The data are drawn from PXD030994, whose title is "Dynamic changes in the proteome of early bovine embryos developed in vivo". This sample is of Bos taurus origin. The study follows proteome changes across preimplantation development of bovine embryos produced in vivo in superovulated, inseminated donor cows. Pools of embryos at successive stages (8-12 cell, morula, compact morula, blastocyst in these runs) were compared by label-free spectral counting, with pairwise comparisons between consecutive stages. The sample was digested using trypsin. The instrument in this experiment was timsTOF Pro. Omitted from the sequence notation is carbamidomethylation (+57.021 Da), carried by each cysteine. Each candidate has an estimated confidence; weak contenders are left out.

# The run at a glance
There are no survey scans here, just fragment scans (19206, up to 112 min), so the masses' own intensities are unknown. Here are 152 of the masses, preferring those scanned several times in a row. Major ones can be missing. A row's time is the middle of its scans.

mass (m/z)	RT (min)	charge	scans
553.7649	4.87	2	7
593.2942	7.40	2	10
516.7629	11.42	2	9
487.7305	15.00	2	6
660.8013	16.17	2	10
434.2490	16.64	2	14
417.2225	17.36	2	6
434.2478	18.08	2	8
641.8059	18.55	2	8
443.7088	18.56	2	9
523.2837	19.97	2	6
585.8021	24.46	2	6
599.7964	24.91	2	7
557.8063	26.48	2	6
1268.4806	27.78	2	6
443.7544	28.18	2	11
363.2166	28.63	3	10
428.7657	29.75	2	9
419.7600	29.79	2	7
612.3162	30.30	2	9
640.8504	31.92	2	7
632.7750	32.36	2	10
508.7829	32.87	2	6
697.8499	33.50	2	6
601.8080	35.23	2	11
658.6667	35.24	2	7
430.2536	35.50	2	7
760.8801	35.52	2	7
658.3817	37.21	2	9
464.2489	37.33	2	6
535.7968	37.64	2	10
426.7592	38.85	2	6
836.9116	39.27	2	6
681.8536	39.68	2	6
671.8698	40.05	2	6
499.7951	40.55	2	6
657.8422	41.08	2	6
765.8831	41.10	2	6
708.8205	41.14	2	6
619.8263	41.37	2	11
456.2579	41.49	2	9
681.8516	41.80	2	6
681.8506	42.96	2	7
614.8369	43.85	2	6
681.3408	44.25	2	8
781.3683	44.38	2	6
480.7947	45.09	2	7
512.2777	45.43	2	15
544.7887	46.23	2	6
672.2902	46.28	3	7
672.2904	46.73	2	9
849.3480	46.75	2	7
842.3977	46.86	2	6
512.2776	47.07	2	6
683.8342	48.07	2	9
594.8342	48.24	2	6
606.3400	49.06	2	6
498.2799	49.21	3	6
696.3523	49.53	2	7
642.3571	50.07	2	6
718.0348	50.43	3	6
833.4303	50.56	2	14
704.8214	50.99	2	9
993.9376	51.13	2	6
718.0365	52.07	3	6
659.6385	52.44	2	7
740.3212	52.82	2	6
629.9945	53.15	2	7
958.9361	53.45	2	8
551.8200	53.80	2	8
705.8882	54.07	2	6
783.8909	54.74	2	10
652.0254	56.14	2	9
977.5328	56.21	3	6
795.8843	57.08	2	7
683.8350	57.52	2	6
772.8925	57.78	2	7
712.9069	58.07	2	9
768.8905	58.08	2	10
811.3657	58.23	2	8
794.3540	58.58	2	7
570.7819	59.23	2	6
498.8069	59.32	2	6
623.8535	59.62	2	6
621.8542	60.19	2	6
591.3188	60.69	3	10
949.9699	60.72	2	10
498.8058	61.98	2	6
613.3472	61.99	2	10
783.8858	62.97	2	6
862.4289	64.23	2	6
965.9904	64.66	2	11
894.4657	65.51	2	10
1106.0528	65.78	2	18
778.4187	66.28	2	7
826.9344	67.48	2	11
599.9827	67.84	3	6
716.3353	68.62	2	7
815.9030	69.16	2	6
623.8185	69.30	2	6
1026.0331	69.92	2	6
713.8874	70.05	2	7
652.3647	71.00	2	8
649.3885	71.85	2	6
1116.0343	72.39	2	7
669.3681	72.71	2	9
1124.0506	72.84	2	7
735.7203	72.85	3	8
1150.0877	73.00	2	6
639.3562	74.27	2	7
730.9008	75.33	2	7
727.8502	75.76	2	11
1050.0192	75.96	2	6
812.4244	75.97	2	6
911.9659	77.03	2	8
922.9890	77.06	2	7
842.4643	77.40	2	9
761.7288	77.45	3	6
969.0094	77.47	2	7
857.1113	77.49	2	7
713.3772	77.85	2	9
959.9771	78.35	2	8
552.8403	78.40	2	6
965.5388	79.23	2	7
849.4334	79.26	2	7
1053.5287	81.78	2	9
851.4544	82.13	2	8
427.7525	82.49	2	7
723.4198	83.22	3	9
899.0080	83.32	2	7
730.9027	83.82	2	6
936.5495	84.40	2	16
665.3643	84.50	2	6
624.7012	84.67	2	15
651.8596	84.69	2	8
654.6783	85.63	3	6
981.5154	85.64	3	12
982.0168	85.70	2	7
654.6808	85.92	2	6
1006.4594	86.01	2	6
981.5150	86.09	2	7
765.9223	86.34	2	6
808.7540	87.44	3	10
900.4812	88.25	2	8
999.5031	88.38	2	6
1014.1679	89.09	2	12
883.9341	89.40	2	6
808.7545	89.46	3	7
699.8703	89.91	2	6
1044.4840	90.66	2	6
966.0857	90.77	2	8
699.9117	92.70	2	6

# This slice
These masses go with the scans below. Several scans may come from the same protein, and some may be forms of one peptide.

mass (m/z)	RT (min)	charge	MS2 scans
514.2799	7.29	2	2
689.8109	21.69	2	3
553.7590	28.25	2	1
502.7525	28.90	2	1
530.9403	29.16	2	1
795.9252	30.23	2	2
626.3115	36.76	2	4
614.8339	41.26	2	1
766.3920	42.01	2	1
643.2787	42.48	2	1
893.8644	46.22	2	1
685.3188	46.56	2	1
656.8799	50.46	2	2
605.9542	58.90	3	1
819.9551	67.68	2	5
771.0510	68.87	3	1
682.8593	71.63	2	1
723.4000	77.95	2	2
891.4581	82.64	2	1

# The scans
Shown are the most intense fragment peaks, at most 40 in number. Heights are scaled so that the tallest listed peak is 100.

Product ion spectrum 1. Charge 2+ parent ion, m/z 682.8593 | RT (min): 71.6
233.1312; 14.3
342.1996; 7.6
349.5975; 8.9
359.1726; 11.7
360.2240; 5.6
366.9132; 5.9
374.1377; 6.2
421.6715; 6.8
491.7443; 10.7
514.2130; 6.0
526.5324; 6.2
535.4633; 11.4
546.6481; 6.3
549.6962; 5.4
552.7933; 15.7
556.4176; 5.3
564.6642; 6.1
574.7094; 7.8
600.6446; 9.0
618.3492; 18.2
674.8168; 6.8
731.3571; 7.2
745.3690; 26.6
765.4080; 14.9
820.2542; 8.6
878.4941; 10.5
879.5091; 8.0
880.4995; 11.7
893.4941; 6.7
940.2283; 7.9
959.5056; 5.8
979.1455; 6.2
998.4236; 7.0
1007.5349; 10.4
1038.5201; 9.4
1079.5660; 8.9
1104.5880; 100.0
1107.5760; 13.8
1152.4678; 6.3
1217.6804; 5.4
What each peak is:
| m/z | ion |
|---|---|
| 233.1312 | a2 |
| 342.1996 | int. ELV |
| 360.2240 | y3 |
| 552.7933 | y9²⁺ |
| 745.3690 | b6-H2O |
| 765.4080 | y6 |
| 878.4941 | y7 |
| 1007.5349 | y8 |
| 1104.5880 | y9 |
| 1217.6804 | y10 |
Sequence: M[+15.9949]LPELYELVNK (99%)
Protein: Alpha-L-fucosidase (FUCA2, F1N5H2)

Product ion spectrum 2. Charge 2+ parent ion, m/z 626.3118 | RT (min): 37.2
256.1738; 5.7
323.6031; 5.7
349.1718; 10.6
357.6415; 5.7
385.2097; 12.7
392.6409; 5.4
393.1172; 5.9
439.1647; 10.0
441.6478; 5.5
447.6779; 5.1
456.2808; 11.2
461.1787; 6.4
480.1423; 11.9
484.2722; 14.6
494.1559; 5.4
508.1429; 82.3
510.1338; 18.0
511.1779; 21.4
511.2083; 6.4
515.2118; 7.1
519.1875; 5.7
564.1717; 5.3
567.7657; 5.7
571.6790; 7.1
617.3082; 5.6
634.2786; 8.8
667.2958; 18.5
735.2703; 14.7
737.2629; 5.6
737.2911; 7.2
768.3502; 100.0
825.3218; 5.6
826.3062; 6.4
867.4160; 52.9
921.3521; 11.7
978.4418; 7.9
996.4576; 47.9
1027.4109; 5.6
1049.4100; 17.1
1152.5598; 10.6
What each peak is:
| m/z | ion |
|---|---|
| 349.1718 | y3 |
| 385.2097 | b4 |
| 456.2808 | a5 |
| 484.2722 | b5 |
| 567.7657 | y11-H2O²⁺ |
| 617.3082 | p-H2O²⁺ |
| 667.2958 | y6 |
| 768.3502 | y7 |
| 867.4160 | y8 |
| 978.4418 | y9-H2O |
| 996.4576 | y9 |
| 1152.5598 | y11 |
Sequence: VGVEVTGNFDSK (99%)
Protein: Complement component C9 (C9, Q3MHN2)

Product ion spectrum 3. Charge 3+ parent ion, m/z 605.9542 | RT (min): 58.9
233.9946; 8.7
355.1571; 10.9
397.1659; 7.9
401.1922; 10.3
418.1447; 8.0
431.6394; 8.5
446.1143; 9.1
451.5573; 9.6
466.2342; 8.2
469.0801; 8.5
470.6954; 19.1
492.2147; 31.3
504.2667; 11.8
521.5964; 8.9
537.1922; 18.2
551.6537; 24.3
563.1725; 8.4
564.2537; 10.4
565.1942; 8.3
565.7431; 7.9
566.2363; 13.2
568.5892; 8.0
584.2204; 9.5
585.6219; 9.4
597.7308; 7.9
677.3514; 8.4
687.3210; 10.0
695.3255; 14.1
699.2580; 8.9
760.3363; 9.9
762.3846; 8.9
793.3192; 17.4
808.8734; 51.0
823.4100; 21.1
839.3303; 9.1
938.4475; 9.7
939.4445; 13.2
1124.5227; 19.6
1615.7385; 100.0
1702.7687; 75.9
What each peak is:
| m/z | ion |
|---|---|
| 504.2667 | y4 |
| 695.3255 | y11²⁺ |
| 938.4475 | y8 |
| 1124.5227 | y9 |
| 1615.7385 | y13 |
| 1702.7687 | y14 |
Sequence: ISPEQHWDFTAEDLK (99%)
Protein: Dual specificity mitogen-activated protein kinase kinase 4 (MAP2K4, A0AAA9T950)

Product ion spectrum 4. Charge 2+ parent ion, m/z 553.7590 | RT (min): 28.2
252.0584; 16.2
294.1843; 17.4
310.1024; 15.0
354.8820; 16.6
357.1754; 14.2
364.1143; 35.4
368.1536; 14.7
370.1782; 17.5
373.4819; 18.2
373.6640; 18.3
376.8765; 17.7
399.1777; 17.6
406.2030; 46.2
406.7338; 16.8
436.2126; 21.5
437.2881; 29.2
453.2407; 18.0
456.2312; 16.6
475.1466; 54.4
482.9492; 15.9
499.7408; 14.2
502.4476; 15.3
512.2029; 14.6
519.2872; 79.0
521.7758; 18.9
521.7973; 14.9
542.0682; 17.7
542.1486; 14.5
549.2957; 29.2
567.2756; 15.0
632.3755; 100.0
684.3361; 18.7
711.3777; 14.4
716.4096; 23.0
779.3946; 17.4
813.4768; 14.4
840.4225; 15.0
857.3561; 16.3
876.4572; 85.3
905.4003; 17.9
What each peak is:
| m/z | ion |
|---|---|
| 310.1024 | b3-H2O |
| 406.2030 | y4 |
| 475.1466 | b4 |
| 519.2872 | y5 |
| 632.3755 | y6 |
| 876.4572 | y8 |
Sequence: DDPM[+15.9949]LLSSGR (99%)
Protein: Protein-L-isoaspartate(D-aspartate) O-methyltransferase (PCMT1, P15246)

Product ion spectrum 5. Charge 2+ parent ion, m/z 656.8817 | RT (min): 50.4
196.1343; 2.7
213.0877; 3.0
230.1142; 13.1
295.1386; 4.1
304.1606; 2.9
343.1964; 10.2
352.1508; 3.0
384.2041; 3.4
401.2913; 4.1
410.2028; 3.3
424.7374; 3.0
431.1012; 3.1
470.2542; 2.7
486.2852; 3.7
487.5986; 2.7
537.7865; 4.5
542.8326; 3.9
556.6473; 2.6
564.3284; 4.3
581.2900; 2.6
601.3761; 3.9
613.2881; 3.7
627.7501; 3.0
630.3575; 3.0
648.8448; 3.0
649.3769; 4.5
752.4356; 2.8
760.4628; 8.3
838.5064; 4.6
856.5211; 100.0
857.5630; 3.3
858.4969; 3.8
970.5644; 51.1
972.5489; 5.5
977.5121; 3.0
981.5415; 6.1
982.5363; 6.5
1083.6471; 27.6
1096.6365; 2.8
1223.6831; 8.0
What each peak is:
| m/z | ion |
|---|---|
| 213.0877 | b2-NH3 |
| 230.1142 | b2 |
| 343.1964 | b3 |
| 838.5064 | y8-H2O |
| 856.5211 | y8 |
| 970.5644 | y9 |
| 1083.6471 | y10 |
Sequence: TQINPTGTVLLR (90%)
Protein: Alpha-galactosidase (GLA, E1B725)

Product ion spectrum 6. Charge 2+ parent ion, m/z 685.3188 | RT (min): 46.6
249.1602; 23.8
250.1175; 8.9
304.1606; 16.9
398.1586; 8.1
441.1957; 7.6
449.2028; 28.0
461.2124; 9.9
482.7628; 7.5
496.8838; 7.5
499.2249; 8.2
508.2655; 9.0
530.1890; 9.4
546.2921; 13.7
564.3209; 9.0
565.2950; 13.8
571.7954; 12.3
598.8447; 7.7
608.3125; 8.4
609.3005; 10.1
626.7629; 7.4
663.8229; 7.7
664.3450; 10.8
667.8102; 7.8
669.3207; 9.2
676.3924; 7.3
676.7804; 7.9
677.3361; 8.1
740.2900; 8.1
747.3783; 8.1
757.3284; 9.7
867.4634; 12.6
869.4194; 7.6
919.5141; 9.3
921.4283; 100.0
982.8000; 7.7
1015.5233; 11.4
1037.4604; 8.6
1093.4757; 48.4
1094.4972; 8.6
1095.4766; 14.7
What each peak is:
| m/z | ion |
|---|---|
| 249.1602 | a2 |
| 304.1606 | y2 |
| 449.2028 | b4 |
| 461.2124 | y7²⁺ |
| 546.2921 | y4 |
| 921.4283 | y7 |
| 1093.4757 | y9 |
Sequence: LYGDPDYLEER (90%)
Protein: CTP synthase (CTPS1, F6QNF3)

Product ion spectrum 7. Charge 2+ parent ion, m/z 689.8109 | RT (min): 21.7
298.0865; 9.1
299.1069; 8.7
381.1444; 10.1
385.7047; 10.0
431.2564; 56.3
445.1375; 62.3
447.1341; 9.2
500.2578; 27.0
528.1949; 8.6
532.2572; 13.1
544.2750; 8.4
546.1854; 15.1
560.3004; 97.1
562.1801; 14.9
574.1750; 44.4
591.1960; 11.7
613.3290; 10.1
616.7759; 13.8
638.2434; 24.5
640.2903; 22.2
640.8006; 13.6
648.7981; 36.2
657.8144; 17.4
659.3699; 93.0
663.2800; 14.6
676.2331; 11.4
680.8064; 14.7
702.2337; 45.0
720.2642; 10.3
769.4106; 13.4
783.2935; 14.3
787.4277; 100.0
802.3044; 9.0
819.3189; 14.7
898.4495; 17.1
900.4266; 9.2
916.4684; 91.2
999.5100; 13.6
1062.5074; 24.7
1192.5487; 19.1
What each peak is:
| m/z | ion |
|---|---|
| 385.7047 | y7-NH3²⁺ |
| 431.2564 | y4 |
| 445.1375 | b4-H2O |
| 500.2578 | y9-CH4SO²⁺ |
| 528.1949 | b5-CH4SO |
| 532.2572 | y9²⁺ |
| 560.3004 | y5 |
| 574.1750 | b5-H2O |
| 616.7759 | y11-NH3²⁺ |
| 657.8144 | p-CH4SO²⁺ |
| 659.3699 | y6 |
| 680.8064 | p-H2O²⁺ |
| 702.2337 | b6-H2O |
| 769.4106 | y7-H2O |
| 787.4277 | y7 |
| 819.3189 | b7 |
| 898.4495 | y8-H2O |
| 916.4684 | y8 |
| 999.5100 | y9-CH4SO |
| 1192.5487 | y10 |
Sequence: EGEM[+15.9949]EQVENGLK (99%)
Protein: Plasma serine protease inhibitor (SERPINA5, Q9N2I2)

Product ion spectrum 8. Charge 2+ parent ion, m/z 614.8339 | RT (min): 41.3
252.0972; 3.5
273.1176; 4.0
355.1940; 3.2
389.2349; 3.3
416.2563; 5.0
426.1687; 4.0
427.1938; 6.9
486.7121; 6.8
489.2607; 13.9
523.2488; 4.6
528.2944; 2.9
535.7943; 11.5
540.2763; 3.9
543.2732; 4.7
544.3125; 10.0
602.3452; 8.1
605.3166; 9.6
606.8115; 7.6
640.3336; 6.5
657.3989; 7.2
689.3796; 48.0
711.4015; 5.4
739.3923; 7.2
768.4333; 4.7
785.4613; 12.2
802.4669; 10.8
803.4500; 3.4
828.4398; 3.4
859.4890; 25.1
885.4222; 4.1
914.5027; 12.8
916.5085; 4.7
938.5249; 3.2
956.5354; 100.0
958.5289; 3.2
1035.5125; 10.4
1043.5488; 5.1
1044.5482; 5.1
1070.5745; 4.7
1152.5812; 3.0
What each peak is:
| m/z | ion |
|---|---|
| 273.1176 | b3 |
| 355.1940 | int. PGIS |
| 427.1938 | b5 |
| 489.2607 | y5 |
| 523.2488 | b6-NH3 |
| 535.7943 | y11²⁺ |
| 540.2763 | b6 |
| 602.3452 | y6 |
| 689.3796 | y7 |
| 802.4669 | y8 |
| 859.4890 | y9 |
| 938.5249 | y10-H2O |
| 956.5354 | y10 |
| 1070.5745 | y11 |
Sequence: SANPGISIGDVAK (90%)
Protein: High mobility group protein B3 (HMGB3, Q32L31)

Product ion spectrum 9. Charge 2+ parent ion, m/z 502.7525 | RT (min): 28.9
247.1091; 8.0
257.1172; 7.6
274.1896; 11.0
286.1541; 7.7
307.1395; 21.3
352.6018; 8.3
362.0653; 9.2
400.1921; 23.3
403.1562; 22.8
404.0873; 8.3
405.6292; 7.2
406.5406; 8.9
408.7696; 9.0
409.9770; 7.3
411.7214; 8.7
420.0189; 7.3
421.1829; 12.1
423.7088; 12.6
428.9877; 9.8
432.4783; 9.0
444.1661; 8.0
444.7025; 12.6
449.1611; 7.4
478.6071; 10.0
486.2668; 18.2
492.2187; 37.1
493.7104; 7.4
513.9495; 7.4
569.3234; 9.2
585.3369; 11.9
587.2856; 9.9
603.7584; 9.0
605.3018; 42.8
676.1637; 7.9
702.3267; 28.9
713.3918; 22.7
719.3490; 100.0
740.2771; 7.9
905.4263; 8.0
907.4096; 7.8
What each peak is:
| m/z | ion |
|---|---|
| 286.1541 | b2 |
| 307.1395 | y2 |
| 400.1921 | b3 |
| 421.1829 | y3 |
| 444.7025 | y7-NH3²⁺ |
| 492.2187 | y4 |
| 605.3018 | y5 |
| 702.3267 | y6-NH3 |
| 719.3490 | y6 |
| 905.4263 | y7 |
Sequence: VWNLANCK (99%)
Protein: Small ribosomal subunit protein RACK1 (RACK1, P63243)

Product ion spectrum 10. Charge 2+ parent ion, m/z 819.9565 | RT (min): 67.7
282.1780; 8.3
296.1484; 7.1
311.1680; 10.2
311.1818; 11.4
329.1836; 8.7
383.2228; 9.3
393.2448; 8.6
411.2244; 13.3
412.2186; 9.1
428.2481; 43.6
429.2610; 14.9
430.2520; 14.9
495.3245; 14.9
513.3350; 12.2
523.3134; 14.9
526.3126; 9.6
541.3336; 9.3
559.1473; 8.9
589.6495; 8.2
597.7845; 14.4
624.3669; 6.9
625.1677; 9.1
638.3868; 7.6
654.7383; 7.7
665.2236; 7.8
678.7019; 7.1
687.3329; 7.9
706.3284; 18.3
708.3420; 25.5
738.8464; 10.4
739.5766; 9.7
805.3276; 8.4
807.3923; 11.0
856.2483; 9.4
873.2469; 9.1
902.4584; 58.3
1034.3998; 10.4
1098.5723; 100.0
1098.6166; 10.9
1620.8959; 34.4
What each peak is:
| m/z | ion |
|---|---|
| 311.1680 | b3-H2O |
| 329.1836 | b3 |
| 411.2244 | b4-NH3 |
| 428.2481 | b4 |
| 513.3350 | a5 |
| 541.3336 | b5 |
| 638.3868 | b6 |
| 706.3284 | y8 |
| 902.4584 | y10 |
| 1098.5723 | y12 |
Sequence: QSLVLPVPVPSSSGGSK (90%)
Protein: E3 ubiquitin-protein ligase UHRF1 (UHRF1, A7E320)

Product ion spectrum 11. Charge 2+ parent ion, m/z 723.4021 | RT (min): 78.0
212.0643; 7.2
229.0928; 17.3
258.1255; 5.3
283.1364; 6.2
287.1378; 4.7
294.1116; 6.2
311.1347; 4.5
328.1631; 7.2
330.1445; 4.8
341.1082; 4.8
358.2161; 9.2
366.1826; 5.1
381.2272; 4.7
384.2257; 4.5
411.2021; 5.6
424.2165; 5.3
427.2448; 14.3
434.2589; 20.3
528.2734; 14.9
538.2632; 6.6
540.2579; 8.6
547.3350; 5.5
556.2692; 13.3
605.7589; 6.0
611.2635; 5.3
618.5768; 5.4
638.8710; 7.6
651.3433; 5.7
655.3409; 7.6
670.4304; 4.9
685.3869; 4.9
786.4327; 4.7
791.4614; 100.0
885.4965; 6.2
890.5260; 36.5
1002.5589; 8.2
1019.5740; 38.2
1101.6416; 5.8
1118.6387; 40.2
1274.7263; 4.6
What each peak is:
| m/z | ion |
|---|---|
| 212.0643 | b3-NH3 |
| 229.0928 | b3 |
| 311.1347 | b4-NH3 |
| 328.1631 | b4 |
| 434.2589 | y4 |
| 528.2734 | a6 |
| 538.2632 | b6-H2O |
| 547.3350 | y5 |
| 556.2692 | b6 |
| 655.3409 | b7 |
| 791.4614 | y7 |
| 890.5260 | y8 |
| 1002.5589 | y9-NH3 |
| 1019.5740 | y9 |
| 1118.6387 | y10 |
| 1274.7263 | y12 |
Sequence: NGGVVEVPFLLSSK (99%)
Protein: Metalloendopeptidase (ASTL, A0AAA9SZV8)

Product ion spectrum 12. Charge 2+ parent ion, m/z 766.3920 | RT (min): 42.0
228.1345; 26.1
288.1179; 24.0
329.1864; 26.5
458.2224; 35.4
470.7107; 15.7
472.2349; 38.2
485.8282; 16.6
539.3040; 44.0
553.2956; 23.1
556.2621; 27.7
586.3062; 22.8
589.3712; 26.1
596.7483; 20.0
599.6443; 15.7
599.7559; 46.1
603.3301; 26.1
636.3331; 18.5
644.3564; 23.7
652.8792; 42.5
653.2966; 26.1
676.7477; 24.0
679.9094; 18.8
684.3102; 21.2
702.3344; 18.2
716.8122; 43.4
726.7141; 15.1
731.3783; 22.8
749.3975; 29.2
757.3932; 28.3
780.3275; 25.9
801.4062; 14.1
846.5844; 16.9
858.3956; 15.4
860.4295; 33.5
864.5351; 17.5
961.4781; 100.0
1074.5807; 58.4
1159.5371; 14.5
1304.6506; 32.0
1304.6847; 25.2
What each peak is:
| m/z | ion |
|---|---|
| 228.1345 | b2 |
| 329.1864 | b3 |
| 458.2224 | b4 |
| 472.2349 | y8-H2O²⁺ |
| 553.2956 | b5-H2O |
| 586.3062 | y5-NH3 |
| 603.3301 | y5 |
| 757.3932 | p-H2O²⁺ |
| 801.4062 | b7 |
| 860.4295 | y7 |
| 961.4781 | y8 |
| 1074.5807 | y9 |
| 1304.6506 | y11 |
Sequence: VQTEITEQEDLVK (99%)
Protein: Golgin B1 (GOLGB1, A0AAA9SMB5)

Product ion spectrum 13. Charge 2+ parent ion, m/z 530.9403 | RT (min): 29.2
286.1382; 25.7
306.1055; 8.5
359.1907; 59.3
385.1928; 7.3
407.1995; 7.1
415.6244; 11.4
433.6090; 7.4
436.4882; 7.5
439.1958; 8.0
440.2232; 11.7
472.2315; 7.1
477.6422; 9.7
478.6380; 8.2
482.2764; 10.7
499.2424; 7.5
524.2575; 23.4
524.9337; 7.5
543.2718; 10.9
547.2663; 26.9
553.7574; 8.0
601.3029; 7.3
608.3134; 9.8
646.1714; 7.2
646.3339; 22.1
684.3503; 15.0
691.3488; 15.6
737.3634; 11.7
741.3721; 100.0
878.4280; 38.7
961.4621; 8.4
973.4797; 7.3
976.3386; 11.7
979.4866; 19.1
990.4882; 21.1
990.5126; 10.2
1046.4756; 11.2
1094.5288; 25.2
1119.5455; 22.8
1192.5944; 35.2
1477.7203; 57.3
What each peak is: none made
Sequence: no reliable match

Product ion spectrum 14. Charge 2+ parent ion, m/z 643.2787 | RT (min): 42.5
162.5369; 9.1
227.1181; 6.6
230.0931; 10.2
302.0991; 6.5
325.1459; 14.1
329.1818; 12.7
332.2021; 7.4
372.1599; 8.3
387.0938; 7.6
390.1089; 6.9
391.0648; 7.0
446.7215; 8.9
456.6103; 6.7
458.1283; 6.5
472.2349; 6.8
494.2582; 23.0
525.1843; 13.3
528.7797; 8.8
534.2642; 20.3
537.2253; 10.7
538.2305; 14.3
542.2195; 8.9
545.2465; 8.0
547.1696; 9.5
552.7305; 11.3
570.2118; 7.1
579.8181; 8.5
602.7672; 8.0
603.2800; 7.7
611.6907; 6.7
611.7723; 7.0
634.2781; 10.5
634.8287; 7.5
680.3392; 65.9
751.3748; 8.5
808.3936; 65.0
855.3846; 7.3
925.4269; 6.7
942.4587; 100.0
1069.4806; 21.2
What each peak is:
| m/z | ion |
|---|---|
| 329.1818 | y3-H2O |
| 494.2582 | y4 |
| 542.2195 | b6-CH4SO |
| 634.2781 | p-H2O²⁺ |
| 680.3392 | y5 |
| 751.3748 | y6 |
| 808.3936 | y7 |
| 1069.4806 | y9 |
Sequence: DTNM[+15.9949]GAWFEAK (99%)
Protein: E3 ubiquitin-protein ligase UHRF1 (UHRF1, A7E320)

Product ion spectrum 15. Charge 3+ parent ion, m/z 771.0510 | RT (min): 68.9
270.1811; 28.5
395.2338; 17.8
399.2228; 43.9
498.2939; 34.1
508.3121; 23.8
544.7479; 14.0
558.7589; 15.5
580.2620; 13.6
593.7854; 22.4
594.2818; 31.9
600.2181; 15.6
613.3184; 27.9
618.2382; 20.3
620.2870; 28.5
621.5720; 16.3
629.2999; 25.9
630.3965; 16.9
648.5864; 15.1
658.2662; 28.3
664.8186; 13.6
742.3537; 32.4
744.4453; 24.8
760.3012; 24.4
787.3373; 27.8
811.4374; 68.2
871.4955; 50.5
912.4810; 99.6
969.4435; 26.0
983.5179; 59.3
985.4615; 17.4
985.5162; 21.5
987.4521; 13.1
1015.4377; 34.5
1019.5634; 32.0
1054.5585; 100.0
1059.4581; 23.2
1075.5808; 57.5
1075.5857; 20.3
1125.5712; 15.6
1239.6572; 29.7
What each peak is:
| m/z | ion |
|---|---|
| 270.1811 | b3 |
| 395.2338 | y3 |
| 399.2228 | b4 |
| 498.2939 | b5 |
| 508.3121 | y4 |
| 613.3184 | b6 |
| 742.3537 | b7 |
| 811.4374 | y7 |
| 912.4810 | y8 |
| 969.4435 | b10-H2O |
| 983.5179 | y9 |
| 987.4521 | b10 |
| 1054.5585 | y10 |
Sequence: AVVEVDESGTQAAAATGM[+15.9949]VITFK (99%)
Protein: Plasma serine protease inhibitor (SERPINA5, Q9N2I2)

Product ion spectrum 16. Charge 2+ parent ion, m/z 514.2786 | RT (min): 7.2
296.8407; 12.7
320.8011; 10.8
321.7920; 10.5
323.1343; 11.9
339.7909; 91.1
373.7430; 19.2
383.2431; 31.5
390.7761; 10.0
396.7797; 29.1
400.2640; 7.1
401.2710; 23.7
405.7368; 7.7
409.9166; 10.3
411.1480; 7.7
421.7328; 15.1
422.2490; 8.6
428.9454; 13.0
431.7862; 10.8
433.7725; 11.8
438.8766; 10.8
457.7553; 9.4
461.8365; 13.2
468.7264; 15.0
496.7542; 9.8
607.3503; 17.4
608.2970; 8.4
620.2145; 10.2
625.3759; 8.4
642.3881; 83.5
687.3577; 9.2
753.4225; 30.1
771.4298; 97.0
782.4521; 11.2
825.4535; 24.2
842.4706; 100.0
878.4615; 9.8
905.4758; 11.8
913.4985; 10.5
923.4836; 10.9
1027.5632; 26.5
What each peak is:
| m/z | ion |
|---|---|
| 383.2431 | y3-NH3 |
| 400.2640 | y3 |
| 421.7328 | y7²⁺ |
| 642.3881 | y5 |
| 753.4225 | y6-H2O |
| 771.4298 | y6 |
| 825.4535 | y7-NH3 |
| 842.4706 | y7 |
| 913.4985 | y8 |
Sequence: NAAEELKPR (99%)
Protein: mRNA export factor (RAE1, Q5E9A4)

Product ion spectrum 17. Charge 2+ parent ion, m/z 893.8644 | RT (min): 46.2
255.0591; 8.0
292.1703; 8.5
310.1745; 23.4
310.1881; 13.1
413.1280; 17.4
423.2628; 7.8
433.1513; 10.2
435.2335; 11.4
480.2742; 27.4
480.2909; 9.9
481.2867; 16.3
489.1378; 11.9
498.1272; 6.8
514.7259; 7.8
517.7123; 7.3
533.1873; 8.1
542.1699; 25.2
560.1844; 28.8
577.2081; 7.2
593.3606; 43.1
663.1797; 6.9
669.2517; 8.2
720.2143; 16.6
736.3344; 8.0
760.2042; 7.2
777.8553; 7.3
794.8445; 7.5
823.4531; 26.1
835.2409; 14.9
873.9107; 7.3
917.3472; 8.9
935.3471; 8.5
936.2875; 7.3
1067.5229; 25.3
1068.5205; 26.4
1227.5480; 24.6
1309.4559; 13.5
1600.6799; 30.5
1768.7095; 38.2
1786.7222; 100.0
What each peak is:
| m/z | ion |
|---|---|
| 310.1745 | y2 |
| 413.1280 | b4-H2O |
| 423.2628 | y3 |
| 480.2742 | y4 |
| 542.1699 | b5-H2O |
| 560.1844 | b5 |
| 593.3606 | y5 |
| 720.2143 | b6 |
| 823.4531 | y7 |
| 835.2409 | b7 |
| 1067.5229 | y9 |
| 1068.5205 | y9+i |
| 1227.5480 | y10 |
| 1600.6799 | y13 |
| 1786.7222 | p |
Sequence: ADEDECDETELGLYK (99%)
Protein: E3 ubiquitin-protein ligase UHRF1 (UHRF1, A7E320)

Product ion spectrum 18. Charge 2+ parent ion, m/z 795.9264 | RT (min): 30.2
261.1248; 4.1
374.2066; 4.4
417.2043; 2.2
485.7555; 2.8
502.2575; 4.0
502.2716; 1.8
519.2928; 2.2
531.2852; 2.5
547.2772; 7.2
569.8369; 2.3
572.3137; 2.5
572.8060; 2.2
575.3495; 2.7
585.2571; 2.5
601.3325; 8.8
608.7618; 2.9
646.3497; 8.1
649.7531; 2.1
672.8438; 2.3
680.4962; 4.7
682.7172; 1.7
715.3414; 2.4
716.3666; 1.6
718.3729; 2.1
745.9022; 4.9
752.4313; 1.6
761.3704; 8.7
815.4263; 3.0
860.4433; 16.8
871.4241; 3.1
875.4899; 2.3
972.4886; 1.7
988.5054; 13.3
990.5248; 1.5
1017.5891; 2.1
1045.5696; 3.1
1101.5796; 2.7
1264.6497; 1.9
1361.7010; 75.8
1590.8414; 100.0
What each peak is:
| m/z | ion |
|---|---|
| 261.1248 | int. PY |
| 374.2066 | int. PYI |
| 485.7555 | y10-H2O²⁺ |
| 547.2772 | y6 |
| 601.3325 | int. PYIQV |
| 646.3497 | y7 |
| 672.8438 | y13-NH3²⁺ |
| 761.3704 | y8 |
| 860.4433 | y9 |
| 988.5054 | y10 |
| 1101.5796 | b10 |
| 1264.6497 | y12 |
| 1361.7010 | y13 |
| 1590.8414 | p |
Sequence: TKPYIQVDVGGGQTK (99%)
Protein: Endoplasmic reticulum chaperone BiP (HSPA5, Q0VCX2)

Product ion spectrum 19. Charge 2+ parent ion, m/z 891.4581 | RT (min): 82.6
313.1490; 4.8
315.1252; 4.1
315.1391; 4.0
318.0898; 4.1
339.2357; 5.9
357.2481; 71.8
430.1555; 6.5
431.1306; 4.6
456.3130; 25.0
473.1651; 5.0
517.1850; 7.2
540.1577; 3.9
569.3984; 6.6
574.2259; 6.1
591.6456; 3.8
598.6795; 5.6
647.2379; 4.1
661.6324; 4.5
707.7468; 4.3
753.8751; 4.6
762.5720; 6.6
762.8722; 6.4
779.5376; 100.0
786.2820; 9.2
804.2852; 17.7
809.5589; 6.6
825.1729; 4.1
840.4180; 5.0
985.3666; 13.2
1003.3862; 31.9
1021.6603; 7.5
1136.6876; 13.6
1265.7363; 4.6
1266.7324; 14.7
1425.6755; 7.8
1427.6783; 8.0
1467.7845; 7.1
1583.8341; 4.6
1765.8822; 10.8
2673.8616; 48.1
What each peak is:
| m/z | ion |
|---|---|
| 315.1252 | b3 |
| 318.0898 | int. DDS |
| 339.2357 | y3-H2O |
| 357.2481 | y3 |
| 430.1555 | b4 |
| 456.3130 | y4 |
| 517.1850 | b5 |
| 569.3984 | y5 |
| 779.5376 | y7 |
| 985.3666 | b9-H2O |
| 1003.3862 | b9 |
| 1021.6603 | y9 |
| 1136.6876 | y10 |
| 1265.7363 | y11 |
| 1425.6755 | b13 |
| 1467.7845 | y13 |
Sequence: AQDDSEDEIPLLVPLK (99%)
Protein: Ribosomal L1 domain-containing protein 1 (RSL1D1, A4FV97)

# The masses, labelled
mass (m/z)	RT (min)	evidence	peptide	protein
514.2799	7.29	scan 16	NAAEELKPR	RAE1
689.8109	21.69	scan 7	EGEM[+15.9949]EQVENGLK	SERPINA5
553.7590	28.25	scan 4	DDPM[+15.9949]LLSSGR	PCMT1
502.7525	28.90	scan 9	VWNLANCK	RACK1
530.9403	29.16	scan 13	unassigned	-
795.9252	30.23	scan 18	TKPYIQVDVGGGQTK	HSPA5
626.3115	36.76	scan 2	VGVEVTGNFDSK	C9
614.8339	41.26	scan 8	SANPGISIGDVAK	HMGB3
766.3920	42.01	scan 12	VQTEITEQEDLVK	GOLGB1
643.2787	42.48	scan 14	DTNM[+15.9949]GAWFEAK	UHRF1
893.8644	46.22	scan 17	ADEDECDETELGLYK	UHRF1
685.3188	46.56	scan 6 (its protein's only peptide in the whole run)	LYGDPDYLEER	CTPS1 (rests on one peptide)
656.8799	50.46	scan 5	TQINPTGTVLLR	GLA
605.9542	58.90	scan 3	ISPEQHWDFTAEDLK	MAP2K4
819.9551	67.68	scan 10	QSLVLPVPVPSSSGGSK	UHRF1
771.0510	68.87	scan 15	AVVEVDESGTQAAAATGM[+15.9949]VITFK	SERPINA5
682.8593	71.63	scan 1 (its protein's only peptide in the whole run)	M[+15.9949]LPELYELVNK	FUCA2 (rests on one peptide)
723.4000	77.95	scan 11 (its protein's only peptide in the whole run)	NGGVVEVPFLLSSK	ASTL (rests on one peptide)
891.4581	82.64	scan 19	AQDDSEDEIPLLVPLK	RSL1D1

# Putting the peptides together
- Scans 7 and 15: 2 peptides of Plasma serine protease inhibitor (SERPINA5, Q9N2I2). These scans cover residues 268-279 and 347-369 of its 404 residues.
- Scans 10, 14 and 17: 3 peptides of E3 ubiquitin-protein ligase UHRF1 (UHRF1, A7E320). These scans cover residues 75-91, 128-142 and 151-161 of its 786 residues.